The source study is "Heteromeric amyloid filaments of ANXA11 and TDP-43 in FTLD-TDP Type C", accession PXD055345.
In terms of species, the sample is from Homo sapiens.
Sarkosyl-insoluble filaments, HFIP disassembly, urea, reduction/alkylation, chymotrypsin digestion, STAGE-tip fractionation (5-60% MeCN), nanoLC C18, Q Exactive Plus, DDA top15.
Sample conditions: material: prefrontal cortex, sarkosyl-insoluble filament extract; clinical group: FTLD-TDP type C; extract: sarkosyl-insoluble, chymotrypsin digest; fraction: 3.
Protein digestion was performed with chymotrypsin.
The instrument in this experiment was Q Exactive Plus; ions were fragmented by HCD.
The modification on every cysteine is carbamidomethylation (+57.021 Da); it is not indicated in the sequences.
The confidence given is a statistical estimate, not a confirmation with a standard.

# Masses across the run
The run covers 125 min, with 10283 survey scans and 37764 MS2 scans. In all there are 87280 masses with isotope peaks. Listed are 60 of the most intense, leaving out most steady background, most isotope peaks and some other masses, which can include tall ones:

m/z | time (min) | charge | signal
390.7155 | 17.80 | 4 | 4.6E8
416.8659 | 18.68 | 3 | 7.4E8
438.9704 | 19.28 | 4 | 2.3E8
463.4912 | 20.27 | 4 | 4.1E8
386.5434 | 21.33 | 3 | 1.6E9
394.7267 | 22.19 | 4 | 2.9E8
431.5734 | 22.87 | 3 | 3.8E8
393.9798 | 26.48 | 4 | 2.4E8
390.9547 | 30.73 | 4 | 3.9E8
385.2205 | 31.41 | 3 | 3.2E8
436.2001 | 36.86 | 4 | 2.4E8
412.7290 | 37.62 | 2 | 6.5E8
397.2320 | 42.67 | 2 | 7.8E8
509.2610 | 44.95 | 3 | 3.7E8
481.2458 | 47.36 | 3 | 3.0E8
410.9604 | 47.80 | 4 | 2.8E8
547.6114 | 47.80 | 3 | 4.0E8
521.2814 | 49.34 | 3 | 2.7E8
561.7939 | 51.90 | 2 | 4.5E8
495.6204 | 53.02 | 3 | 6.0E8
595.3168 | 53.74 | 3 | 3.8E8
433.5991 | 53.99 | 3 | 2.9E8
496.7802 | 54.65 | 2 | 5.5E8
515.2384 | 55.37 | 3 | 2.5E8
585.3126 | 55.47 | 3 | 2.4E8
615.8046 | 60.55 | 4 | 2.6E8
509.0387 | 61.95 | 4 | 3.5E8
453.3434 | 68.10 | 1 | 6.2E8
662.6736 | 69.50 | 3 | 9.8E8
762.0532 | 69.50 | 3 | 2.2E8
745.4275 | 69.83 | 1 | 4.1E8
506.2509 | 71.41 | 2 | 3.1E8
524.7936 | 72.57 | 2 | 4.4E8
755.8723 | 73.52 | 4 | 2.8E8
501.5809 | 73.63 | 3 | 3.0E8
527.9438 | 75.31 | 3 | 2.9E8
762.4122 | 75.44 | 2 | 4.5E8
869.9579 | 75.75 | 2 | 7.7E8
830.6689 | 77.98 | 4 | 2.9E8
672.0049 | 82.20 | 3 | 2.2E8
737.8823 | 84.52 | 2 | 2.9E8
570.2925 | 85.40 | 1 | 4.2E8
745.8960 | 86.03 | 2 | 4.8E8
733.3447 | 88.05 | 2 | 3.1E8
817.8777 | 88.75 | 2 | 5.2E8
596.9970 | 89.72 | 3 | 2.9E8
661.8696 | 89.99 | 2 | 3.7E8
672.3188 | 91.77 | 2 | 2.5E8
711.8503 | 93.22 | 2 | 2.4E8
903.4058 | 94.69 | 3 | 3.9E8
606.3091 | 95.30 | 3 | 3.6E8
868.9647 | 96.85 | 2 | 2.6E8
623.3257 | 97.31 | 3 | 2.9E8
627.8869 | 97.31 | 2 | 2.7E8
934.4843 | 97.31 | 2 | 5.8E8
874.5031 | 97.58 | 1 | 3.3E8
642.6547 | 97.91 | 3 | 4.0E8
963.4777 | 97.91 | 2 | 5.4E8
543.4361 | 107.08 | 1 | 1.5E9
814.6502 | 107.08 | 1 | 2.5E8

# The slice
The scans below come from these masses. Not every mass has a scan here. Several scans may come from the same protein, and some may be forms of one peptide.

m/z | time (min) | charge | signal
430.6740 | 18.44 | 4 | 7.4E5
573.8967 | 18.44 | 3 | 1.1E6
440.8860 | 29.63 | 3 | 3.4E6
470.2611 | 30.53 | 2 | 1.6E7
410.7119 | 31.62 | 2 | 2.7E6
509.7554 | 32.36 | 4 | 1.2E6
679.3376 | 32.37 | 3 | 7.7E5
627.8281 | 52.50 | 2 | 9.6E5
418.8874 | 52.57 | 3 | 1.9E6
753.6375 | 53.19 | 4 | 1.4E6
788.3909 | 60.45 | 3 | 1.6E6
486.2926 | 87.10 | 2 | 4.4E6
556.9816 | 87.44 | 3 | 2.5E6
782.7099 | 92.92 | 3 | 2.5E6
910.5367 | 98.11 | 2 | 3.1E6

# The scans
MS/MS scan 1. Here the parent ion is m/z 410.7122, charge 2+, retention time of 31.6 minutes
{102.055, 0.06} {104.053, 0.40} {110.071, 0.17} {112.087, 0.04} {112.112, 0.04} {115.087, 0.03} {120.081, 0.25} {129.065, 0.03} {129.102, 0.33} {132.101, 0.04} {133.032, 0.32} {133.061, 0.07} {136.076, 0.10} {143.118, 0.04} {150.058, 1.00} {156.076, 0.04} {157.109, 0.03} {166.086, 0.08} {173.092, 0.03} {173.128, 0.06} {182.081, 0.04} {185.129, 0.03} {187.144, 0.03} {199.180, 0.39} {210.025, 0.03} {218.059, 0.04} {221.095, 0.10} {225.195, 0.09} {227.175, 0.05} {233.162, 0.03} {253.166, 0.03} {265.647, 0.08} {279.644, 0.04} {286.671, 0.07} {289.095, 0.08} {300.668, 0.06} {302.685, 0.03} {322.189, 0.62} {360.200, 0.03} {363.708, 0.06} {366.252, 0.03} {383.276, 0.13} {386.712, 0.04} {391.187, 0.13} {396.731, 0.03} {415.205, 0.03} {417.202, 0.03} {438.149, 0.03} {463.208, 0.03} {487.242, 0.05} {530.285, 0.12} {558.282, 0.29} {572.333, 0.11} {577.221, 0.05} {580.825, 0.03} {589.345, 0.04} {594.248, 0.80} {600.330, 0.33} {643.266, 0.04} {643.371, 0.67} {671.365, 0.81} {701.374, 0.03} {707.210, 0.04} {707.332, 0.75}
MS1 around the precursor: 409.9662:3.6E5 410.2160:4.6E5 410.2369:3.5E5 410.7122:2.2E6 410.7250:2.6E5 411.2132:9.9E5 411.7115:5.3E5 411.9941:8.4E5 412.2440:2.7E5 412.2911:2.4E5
Possible sequences: {"LLRCGAM": 0.99}
Ion assignments: 150.058 is y1, 671.365 is b6, 594.248 is y5, 707.332 is y6, 643.371 is a6, 104.053 is imm. M, 199.180 is a2, 600.330 is b5, 383.276 is b3, 572.333 is a5, 221.095 is y2, 289.095 is internal-CGA, 300.668 is b5²⁺, 487.242 is internal-LRCG, 577.221 is y5-NH3, 227.175 is b2, 218.059 is internal-CG, 112.087 is imm. R-NH3, 366.252 is b3-NH3, 129.065 is internal-GA, 438.149 is y4

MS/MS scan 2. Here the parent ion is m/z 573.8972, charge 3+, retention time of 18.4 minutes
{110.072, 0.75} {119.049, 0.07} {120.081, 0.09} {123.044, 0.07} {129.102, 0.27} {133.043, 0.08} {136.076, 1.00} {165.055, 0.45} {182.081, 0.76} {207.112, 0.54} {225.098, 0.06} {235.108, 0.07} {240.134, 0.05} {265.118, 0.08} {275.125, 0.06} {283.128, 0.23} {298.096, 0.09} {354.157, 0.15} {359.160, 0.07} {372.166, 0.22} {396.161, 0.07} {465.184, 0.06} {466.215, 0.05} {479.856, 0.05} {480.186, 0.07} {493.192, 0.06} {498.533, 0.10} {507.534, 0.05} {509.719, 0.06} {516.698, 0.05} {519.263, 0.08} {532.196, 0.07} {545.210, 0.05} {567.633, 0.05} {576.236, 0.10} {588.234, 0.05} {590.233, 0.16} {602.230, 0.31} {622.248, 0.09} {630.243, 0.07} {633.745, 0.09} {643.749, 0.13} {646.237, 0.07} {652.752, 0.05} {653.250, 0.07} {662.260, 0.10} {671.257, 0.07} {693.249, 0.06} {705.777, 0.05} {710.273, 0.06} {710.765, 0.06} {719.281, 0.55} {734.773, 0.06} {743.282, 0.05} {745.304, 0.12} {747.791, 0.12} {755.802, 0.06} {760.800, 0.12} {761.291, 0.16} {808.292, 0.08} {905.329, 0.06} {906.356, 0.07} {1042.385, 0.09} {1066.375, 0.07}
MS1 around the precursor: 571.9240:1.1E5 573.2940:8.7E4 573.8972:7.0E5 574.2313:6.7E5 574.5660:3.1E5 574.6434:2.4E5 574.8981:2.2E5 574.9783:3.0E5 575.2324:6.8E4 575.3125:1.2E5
Possible sequences: {"SFHCNVCHHSGNTY": 0.99}
Ion assignments: 136.076 is imm. Y, 182.081 is y1, 110.072 is imm. H, 719.281 is b12²⁺, 207.112 is a2, 283.128 is y2, 372.166 is b3, 761.291 is b13-NH3²⁺, 590.233 is b9²⁺, 354.157 is b3-H2O, 745.304 is b6, 760.800 is b13-H2O²⁺, 662.260 is b11²⁺, 298.096 is internal-HC, 120.081 is imm. F, 633.745 is b10²⁺, 1042.385 is b8, 265.118 is y2-H2O, 133.043 is imm. C(cam), 396.161 is internal-HSGN, 646.237 is b5, 653.250 is b11-H2O²⁺, 235.108 is b2, 532.196 is b4, 710.765 is b12-NH3²⁺, 905.329 is b7, 710.273 is b12-H2O²⁺, 734.773 is y12-NH3²⁺, 225.098 is internal-HS, 275.125 is internal-HH, 743.282 is y12²⁺

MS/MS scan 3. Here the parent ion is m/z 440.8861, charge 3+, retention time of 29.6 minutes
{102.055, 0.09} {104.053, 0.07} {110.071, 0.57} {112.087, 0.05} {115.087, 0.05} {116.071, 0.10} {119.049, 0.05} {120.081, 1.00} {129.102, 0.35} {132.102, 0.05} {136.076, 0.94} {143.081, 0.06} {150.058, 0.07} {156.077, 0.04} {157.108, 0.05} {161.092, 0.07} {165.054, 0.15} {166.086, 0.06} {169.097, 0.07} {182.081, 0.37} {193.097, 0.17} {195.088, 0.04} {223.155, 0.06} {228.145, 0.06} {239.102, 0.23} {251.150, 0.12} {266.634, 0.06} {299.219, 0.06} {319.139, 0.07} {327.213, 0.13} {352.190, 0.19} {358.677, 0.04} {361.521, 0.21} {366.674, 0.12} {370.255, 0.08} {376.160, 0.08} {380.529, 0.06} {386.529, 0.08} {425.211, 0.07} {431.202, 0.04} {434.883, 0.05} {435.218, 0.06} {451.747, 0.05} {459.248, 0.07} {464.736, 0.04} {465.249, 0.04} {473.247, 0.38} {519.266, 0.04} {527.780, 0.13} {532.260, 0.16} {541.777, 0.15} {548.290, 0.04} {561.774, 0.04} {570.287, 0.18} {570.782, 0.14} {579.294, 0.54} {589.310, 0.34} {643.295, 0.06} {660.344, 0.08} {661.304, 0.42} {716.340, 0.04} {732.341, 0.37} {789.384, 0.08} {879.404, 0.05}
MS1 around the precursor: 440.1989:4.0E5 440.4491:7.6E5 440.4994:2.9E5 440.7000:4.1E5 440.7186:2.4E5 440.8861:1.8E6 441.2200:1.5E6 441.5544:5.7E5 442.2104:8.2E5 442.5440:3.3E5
Possible sequences: {"RAVDFAERHGY": 0.99}
Ion assignments: 120.081 is imm. F, 136.076 is imm. Y, 110.071 is imm. H, 661.304 is y5, 473.247 is b8²⁺, 182.081 is y1, 732.341 is y6, 589.310 is b5, 239.102 is y2, 570.287 is b10²⁺, 532.260 is y4, 541.777 is b9²⁺, 327.213 is b3, 366.674 is y6²⁺, 102.055 is imm. E, 376.160 is y3, 789.384 is b7, 660.344 is b6, 425.211 is b4-NH3, 228.145 is b2, 435.218 is prec-H2O³⁺ isotope, 299.219 is a3, 266.634 is y4²⁺, 643.295 is y5-H2O, 434.883 is prec-H2O³⁺, 112.087 is imm. R-NH3, 879.404 is y7, 431.202 is y7-H2O²⁺, 561.774 is b10-NH3²⁺, 195.088 is internal-HG, 464.736 is b8-NH3²⁺

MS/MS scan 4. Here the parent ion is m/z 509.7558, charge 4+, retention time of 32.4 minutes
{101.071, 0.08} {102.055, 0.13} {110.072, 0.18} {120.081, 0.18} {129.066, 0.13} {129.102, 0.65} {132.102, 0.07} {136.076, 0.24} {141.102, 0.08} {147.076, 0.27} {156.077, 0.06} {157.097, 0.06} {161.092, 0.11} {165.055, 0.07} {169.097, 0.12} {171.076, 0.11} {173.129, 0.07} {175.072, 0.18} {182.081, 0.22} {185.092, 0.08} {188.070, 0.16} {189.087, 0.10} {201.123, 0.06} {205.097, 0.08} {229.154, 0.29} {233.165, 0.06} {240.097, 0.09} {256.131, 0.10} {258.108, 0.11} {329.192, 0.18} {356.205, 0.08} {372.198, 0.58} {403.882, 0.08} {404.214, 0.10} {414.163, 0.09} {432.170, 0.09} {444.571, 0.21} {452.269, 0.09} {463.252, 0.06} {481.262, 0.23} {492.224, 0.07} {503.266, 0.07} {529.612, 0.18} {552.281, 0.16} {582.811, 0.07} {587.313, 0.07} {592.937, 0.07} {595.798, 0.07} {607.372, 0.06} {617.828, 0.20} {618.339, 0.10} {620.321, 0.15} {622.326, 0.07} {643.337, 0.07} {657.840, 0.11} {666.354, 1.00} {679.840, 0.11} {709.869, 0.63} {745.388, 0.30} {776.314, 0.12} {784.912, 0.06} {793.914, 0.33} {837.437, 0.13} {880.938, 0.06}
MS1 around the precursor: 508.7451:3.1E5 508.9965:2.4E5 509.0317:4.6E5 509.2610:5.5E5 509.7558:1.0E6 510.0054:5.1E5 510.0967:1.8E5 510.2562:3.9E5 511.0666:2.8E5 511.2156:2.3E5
Possible sequences: {"SSTSSPASPAMERRHPQPL": 0.99}
Ion assignments: 666.354 is y11²⁺, 709.869 is y12²⁺, 793.914 is y14²⁺, 745.388 is y13²⁺, 229.154 is y2, 147.076 is a2, 444.571 is y11³⁺, 617.828 is y10²⁺, 529.612 is y14³⁺, 175.072 is b2, 110.072 is imm. H, 837.437 is y15²⁺, 102.055 is imm. E, 169.097 is internal-PA, 161.092 is internal-ST-CO, 258.108 is b3-H2O, 171.076 is internal-ST-H2O, 657.840 is y11-NH3²⁺, 189.087 is internal-ST, 256.131 is internal-SPA, 452.269 is y7²⁺, 432.170 is b5-H2O, 101.071 is imm. Q, 141.102 is internal-PA-CO, 185.092 is internal-SP, 132.102 is y1, 784.912 is y14-H2O²⁺, 157.097 is internal-SP-CO, 880.938 is y16²⁺

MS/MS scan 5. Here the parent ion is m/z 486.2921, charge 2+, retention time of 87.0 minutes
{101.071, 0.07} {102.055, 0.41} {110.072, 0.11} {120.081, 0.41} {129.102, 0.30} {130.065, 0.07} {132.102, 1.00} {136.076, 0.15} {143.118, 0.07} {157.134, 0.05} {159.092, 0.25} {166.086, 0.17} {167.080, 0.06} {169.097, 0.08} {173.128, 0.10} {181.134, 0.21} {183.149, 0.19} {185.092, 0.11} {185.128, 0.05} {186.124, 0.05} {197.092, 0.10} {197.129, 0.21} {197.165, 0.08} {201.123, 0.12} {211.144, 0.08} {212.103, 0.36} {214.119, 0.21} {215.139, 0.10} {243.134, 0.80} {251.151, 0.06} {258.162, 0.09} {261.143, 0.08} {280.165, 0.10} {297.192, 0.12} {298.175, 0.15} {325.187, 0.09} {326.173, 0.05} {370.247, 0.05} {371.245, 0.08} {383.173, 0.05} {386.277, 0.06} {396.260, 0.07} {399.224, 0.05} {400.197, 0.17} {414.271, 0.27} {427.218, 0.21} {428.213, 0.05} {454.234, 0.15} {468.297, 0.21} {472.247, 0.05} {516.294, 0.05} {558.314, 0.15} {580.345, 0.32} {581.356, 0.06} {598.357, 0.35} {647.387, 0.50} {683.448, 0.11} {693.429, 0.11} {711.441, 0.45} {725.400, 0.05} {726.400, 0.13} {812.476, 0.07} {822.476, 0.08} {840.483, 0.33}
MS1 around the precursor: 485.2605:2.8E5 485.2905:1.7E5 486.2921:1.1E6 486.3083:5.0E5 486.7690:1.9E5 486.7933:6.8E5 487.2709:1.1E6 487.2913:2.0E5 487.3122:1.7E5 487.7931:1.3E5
Possible sequences: {"KTALPSLEL": 0.99}
Ion assignments: 132.102 is y1, 243.134 is y2-H2O, 711.441 is b7, 102.055 is imm. E, 598.357 is b6, 840.483 is b8, 580.345 is b6-H2O, 414.271 is b4, 427.218 is internal-PSLE, 558.314 is y5, 298.175 is internal-LPS, 693.429 is b7-H2O, 683.448 is a7, 280.165 is internal-LPS-H2O, 261.143 is y2, 822.476 is b8-H2O, 396.260 is b4-H2O, 386.277 is a4

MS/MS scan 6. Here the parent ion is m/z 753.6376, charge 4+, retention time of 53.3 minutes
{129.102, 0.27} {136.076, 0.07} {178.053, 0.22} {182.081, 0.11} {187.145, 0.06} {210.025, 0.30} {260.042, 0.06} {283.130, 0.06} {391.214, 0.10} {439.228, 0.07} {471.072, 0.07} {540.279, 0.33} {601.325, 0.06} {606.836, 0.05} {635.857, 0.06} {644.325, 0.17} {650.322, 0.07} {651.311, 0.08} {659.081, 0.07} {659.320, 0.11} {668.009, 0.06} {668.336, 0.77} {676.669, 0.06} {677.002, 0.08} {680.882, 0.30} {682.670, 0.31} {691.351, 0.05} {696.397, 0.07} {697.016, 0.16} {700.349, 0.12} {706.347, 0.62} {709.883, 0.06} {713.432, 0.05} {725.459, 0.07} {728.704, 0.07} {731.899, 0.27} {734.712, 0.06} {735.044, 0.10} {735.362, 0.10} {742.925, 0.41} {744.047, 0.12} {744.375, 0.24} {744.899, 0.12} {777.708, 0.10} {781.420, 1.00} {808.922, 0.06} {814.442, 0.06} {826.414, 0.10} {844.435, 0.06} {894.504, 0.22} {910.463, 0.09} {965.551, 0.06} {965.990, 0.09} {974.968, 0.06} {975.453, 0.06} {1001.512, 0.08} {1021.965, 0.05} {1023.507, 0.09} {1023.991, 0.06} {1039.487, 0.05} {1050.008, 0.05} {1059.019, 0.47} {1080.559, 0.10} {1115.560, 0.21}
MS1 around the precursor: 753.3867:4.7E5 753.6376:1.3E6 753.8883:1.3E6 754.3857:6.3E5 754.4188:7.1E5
Possible sequences: {"DTRKIVEACKAKTDAGGEDAILQTRTY isolated at M+1": 0.99}
Ion assignments: 781.420 is y6, 668.336 is y5, 706.347 is b20³⁺, 1059.019 is b20²⁺, 540.279 is y4, 682.670 is b19³⁺, 744.375 is b21³⁺ isotope, 894.504 is y7, 1115.560 is b21²⁺, 644.325 is b18³⁺, 744.047 is b21³⁺, 182.081 is y1, 391.214 is y6²⁺, 1080.559 is y9, 965.990 is b18²⁺, 1023.507 is b19²⁺, 651.311 is y5-NH3, 650.322 is y5-H2O, 136.076 is imm. Y, 696.397 is b6-NH3, 439.228 is y3, 844.435 is b15²⁺, 965.551 is y8, 808.922 is b14²⁺, 601.325 is b10²⁺, 283.130 is y2, 713.432 is b6, 1050.008 is b20-H2O²⁺

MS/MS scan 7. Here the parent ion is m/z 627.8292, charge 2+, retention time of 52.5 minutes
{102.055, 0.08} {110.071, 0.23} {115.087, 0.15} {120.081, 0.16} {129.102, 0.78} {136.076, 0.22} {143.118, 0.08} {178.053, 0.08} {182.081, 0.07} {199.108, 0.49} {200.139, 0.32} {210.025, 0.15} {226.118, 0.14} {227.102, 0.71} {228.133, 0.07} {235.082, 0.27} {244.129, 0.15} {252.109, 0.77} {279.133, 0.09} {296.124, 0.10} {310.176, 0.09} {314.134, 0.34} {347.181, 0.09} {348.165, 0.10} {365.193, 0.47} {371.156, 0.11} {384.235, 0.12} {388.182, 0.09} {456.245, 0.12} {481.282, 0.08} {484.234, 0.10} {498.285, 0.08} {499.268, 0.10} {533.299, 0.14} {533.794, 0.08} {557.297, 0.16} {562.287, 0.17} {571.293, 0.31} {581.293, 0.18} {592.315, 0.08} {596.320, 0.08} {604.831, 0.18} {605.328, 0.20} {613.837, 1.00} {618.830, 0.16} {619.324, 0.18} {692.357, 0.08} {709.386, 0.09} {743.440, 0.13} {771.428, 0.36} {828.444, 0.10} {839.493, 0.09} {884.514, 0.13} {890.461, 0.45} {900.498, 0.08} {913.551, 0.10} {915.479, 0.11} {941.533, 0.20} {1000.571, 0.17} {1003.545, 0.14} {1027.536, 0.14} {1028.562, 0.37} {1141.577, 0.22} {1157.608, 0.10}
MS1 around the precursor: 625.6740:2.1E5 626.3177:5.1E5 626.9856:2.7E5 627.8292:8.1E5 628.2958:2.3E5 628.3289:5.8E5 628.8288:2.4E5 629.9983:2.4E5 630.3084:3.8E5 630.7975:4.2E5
Possible sequences: {"NHLPTGPLDKY": 0.99}
Ion assignments: 252.109 is b2, 365.193 is b3, 890.461 is y8, 235.082 is b2-NH3, 110.071 is imm. H, 136.076 is imm. Y, 581.293 is internal-PTGPLD, 562.287 is y10-NH3²⁺, 1003.545 is y9, 348.165 is b3-NH3, 347.181 is b3-H2O, 310.176 is y2, 692.357 is y6, 182.081 is y1

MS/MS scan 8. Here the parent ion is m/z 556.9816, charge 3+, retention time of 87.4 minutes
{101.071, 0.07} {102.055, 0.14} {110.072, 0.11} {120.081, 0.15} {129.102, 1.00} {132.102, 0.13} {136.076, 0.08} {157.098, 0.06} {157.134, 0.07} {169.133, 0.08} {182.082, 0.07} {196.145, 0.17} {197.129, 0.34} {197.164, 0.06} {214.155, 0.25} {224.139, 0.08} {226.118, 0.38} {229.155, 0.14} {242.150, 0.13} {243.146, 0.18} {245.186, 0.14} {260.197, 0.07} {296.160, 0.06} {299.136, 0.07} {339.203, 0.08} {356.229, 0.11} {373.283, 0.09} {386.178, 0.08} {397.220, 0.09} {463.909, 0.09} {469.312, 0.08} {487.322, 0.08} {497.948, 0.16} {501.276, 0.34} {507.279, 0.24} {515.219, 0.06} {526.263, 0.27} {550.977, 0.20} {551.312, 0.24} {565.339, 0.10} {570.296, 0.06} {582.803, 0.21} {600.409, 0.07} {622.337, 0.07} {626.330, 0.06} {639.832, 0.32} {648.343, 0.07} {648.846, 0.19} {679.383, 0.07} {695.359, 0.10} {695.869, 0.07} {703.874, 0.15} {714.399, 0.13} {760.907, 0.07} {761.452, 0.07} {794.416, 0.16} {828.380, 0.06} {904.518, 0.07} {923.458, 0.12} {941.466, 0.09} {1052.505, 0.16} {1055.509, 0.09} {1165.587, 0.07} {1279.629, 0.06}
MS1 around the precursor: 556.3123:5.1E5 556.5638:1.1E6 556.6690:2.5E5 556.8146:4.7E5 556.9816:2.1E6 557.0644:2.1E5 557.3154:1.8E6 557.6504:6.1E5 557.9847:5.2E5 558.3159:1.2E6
Possible sequences: {"QLAIRNDEELNKLL": 0.99}
Ion assignments: 639.832 is b11-H2O²⁺, 526.263 is b9-H2O²⁺, 214.155 is a2, 551.312 is prec-NH3³⁺, 582.803 is b10-H2O²⁺, 550.977 is prec-H2O³⁺, 243.146 is internal-NK, 794.416 is b7-NH3, 1052.505 is b9-NH3, 703.874 is b12-H2O²⁺, 245.186 is y2, 102.055 is imm. E, 132.102 is y1, 242.150 is b2, 714.399 is y12²⁺, 923.458 is b8-NH3, 356.229 is internal-LNK, 397.220 is b7-H2O²⁺, 373.283 is y3, 386.178 is internal-RND, 224.139 is b2-H2O, 487.322 is y4, 469.312 is y4-H2O, 101.071 is a1, 1165.587 is b10-NH3, 760.907 is b13-NH3²⁺, 679.383 is b6-NH3, 622.337 is y10²⁺, 600.409 is y5, 296.160 is b3-NH3, 515.219 is internal-RNDE, 1279.629 is b11-NH3

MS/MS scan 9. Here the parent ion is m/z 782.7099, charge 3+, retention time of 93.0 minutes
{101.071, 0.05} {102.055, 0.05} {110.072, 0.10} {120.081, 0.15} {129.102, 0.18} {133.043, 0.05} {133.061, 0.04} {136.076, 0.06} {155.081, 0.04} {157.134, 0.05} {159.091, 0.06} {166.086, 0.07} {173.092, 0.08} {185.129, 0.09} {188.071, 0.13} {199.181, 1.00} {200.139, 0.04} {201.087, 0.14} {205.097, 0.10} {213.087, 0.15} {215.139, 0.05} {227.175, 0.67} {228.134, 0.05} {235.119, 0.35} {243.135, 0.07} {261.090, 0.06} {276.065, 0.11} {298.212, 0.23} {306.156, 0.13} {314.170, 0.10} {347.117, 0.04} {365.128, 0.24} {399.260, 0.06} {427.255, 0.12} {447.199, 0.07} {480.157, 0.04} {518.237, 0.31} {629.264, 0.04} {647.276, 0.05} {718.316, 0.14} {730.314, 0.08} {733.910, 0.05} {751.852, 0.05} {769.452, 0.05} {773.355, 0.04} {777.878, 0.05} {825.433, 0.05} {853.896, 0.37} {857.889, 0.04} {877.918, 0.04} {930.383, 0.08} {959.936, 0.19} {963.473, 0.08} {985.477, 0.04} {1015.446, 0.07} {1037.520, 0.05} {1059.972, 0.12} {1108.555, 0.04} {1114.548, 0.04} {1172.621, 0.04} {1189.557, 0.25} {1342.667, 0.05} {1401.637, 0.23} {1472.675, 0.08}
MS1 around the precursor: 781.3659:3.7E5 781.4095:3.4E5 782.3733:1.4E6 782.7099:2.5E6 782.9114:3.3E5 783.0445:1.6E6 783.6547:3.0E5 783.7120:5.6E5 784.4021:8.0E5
Possible sequences: {"ILAEPDPHAPDPEKLELDCW isolated at M+1": 0.99}
Ion assignments: 199.181 is a2, 227.175 is b2, 853.896 is y14²⁺, 235.119 is internal-PH, 518.237 is internal-PDPHA, 1189.557 is y9, 365.128 is y2, 298.212 is b3, 1401.637 is y11, 959.936 is y16²⁺, 213.087 is internal-PD, 201.087 is internal-AE, 306.156 is internal-PHA, 1059.972 is y18²⁺, 427.255 is b4, 276.065 is internal-DC, 314.170 is internal-LAE, 110.072 is imm. H, 205.097 is y1, 185.129 is internal-LA, 173.092 is internal-AE-CO, 1472.675 is y12, 1015.446 is y17-H2O²⁺, 243.135 is internal-LE, 447.199 is internal-PDPH, 159.091 is imm. W, 399.260 is a4, 102.055 is imm. E, 157.134 is internal-LA-CO, 133.043 is imm. C(cam), 215.139 is internal-LE-CO, 480.157 is y3, 347.117 is y2-H2O

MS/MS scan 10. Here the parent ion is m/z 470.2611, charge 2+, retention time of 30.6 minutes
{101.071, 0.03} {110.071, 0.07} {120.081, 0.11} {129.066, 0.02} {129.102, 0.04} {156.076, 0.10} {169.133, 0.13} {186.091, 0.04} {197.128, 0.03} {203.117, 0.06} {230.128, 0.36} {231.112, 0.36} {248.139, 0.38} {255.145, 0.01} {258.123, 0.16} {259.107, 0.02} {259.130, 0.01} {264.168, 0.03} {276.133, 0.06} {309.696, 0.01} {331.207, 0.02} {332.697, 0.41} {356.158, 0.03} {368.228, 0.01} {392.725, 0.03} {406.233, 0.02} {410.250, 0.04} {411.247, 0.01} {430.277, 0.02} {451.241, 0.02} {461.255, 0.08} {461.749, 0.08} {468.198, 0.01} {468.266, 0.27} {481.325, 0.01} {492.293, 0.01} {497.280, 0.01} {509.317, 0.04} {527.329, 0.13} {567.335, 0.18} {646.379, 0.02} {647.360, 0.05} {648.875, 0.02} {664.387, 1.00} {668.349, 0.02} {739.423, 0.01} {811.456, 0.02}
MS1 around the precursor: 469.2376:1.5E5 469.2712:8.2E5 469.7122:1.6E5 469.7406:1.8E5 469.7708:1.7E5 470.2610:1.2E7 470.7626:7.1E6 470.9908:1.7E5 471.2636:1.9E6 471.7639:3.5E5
Possible sequences: {"QFPVGRVH": 0.99}
Ion assignments: 664.387 is y6, 332.697 is y6²⁺, 248.139 is a2, 468.266 is y4, 567.335 is y5, 258.123 is b2-H2O, 169.133 is internal-PV-CO, 120.081 is imm. F, 156.076 is y1, 461.255 is prec-H2O²⁺, 461.749 is prec-NH3²⁺, 110.071 is imm. H, 276.133 is b2, 647.360 is y6-NH3, 410.250 is internal-PVGR, 509.317 is internal-PVGRV, 356.158 is b3-NH3, 392.725 is b7²⁺, 197.128 is internal-PV, 101.071 is a1, 406.233 is y7²⁺, 259.107 is b2-NH3, 668.349 is b6-NH3, 811.456 is y7, 451.241 is y4-NH3, 411.247 is y3, 255.145 is y2

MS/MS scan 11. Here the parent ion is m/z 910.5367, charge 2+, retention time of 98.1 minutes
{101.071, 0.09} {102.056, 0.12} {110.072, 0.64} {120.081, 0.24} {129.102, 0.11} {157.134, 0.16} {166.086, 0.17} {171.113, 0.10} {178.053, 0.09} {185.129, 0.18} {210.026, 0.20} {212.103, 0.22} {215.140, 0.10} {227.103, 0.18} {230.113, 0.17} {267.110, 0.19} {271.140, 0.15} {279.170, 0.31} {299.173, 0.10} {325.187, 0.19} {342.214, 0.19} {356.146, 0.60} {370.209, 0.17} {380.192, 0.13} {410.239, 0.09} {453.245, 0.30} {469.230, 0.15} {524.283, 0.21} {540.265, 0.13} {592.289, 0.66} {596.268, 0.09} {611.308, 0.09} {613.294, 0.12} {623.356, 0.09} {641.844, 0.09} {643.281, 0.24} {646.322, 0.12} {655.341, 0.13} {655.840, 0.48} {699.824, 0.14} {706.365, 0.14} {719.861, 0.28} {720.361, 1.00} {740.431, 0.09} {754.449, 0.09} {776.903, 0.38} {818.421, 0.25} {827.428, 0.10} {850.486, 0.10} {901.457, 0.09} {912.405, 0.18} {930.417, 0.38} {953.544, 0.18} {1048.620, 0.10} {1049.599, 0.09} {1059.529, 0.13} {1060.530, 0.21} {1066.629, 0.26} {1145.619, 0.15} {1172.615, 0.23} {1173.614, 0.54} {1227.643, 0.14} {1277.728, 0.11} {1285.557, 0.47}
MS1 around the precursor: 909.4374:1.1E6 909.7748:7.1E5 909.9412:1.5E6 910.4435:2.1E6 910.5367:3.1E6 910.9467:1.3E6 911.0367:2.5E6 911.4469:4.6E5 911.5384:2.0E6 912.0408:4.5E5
Possible sequences: {"LGGVTIAQGGVLPNIQAVL": 0.90}
Ion assignments: 1066.629 is b12, 953.544 is b11, 1277.728 is b14, 1048.620 is b12-H2O, 171.113 is b2, 1049.599 is b12-NH3, 754.449 is y7, 740.431 is b8, 101.071 is imm. Q, 410.239 is b5-H2O
Probable second peptide in the scan: VGNVDGADTTPEELAALF/2 at m/z 909.94, with 166.086 is y1, 271.140 is b3, 279.170 is y2, 370.209 is b4, 613.294 is b7, 930.417 is b10, 1285.557 is b13

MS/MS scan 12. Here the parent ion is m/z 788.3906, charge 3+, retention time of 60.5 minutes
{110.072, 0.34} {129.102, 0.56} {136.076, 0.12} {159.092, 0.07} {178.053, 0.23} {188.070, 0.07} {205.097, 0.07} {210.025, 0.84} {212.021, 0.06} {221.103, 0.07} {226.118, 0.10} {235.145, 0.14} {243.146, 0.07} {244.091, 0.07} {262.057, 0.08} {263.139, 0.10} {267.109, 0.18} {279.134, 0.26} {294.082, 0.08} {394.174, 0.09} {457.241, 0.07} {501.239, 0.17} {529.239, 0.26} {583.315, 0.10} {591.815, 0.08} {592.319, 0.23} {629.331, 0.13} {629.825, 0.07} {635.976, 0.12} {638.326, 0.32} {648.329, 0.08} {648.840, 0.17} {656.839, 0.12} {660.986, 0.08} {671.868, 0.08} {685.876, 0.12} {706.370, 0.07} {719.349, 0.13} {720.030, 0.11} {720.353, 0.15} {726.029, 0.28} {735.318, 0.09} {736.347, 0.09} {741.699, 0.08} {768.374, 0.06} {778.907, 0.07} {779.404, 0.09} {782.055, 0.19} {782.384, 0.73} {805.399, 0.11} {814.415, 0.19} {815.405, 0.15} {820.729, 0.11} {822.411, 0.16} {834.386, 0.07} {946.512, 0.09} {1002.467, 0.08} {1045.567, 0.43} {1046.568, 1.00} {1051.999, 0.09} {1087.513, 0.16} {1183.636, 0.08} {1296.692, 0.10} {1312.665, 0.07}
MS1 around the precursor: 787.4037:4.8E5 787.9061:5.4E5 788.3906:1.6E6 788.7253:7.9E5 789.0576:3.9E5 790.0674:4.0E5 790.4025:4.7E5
Possible sequences: {"NKVDYDRIRDVGPDRAASEW isolated at M+1": 0.90}
Ion assignments: 782.384 is prec-NH3³⁺, 638.326 is b10²⁺, 814.415 is y14²⁺, 782.055 is prec-H2O³⁺, 1087.513 is y10, 822.411 is b14²⁺, 720.353 is y6 isotope, 719.349 is y6, 629.331 is b10-H2O²⁺, 136.076 is imm. Y, 226.118 is b2-NH3, 1051.999 is y18-NH3²⁺, 1002.467 is y17-NH3²⁺, 834.386 is y7, 205.097 is y1, 243.146 is b2, 457.241 is b4, 159.092 is imm. W

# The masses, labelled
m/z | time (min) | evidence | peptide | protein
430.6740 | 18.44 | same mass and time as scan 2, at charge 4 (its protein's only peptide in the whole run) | SFHCNVCHHSGNTY | ASH2L (rests on one peptide)
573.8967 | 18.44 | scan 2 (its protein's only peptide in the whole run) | SFHCNVCHHSGNTY | ASH2L (rests on one peptide)
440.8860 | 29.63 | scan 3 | RAVDFAERHGY | RPL8
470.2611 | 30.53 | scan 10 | QFPVGRVH | H2AX (or a close relative)
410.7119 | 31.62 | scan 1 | LLRCGAM | DMAC2L
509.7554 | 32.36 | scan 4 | SSTSSPASPAMERRHPQPL | SYN3
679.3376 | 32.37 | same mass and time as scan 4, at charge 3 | SSTSSPASPAMERRHPQPL | SYN3
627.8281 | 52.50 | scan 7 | NHLPTGPLDKY | DMAC2L
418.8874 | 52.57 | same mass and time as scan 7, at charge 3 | NHLPTGPLDKY | DMAC2L
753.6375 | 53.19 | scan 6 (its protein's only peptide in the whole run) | DTRKIVEACKAKTDAGGEDAILQTRTY isolated at M+1 | ATG3 (rests on one peptide)
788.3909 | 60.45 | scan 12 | NKVDYDRIRDVGPDRAASEW isolated at M+1 | DMAC2L
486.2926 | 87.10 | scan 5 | KTALPSLEL | DMAC2L
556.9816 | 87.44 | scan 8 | QLAIRNDEELNKLL | H2AX (or a close relative)
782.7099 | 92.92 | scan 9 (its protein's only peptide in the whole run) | ILAEPDPHAPDPEKLELDCW isolated at M+1 | ASH2L (rests on one peptide)
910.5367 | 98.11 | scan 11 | LGGVTIAQGGVLPNIQAVL | H2AX (or a close relative)

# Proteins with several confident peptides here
- Scans 1, 5, 7 and 12: 4 peptides of ATP synthase subunit s, mitochondrial (DMAC2L, Q99766). These scans cover residues 35-61, 75-85 and 187-195 of its 200 residues.
- Scans 2 and 9: 2 peptides of Set1/Ash2 histone methyltransferase complex subunit ASH2 (ASH2L, Q9UBL3). These scans cover residues 144-157 and 344-363 of its 628 residues.
- Scans 8, 10 and 11: 3 peptides of Histone H2AX (H2AX, P16104). These scans cover residues 25-32 and 85-116 of its 143 residues. Each could also come from a close relative.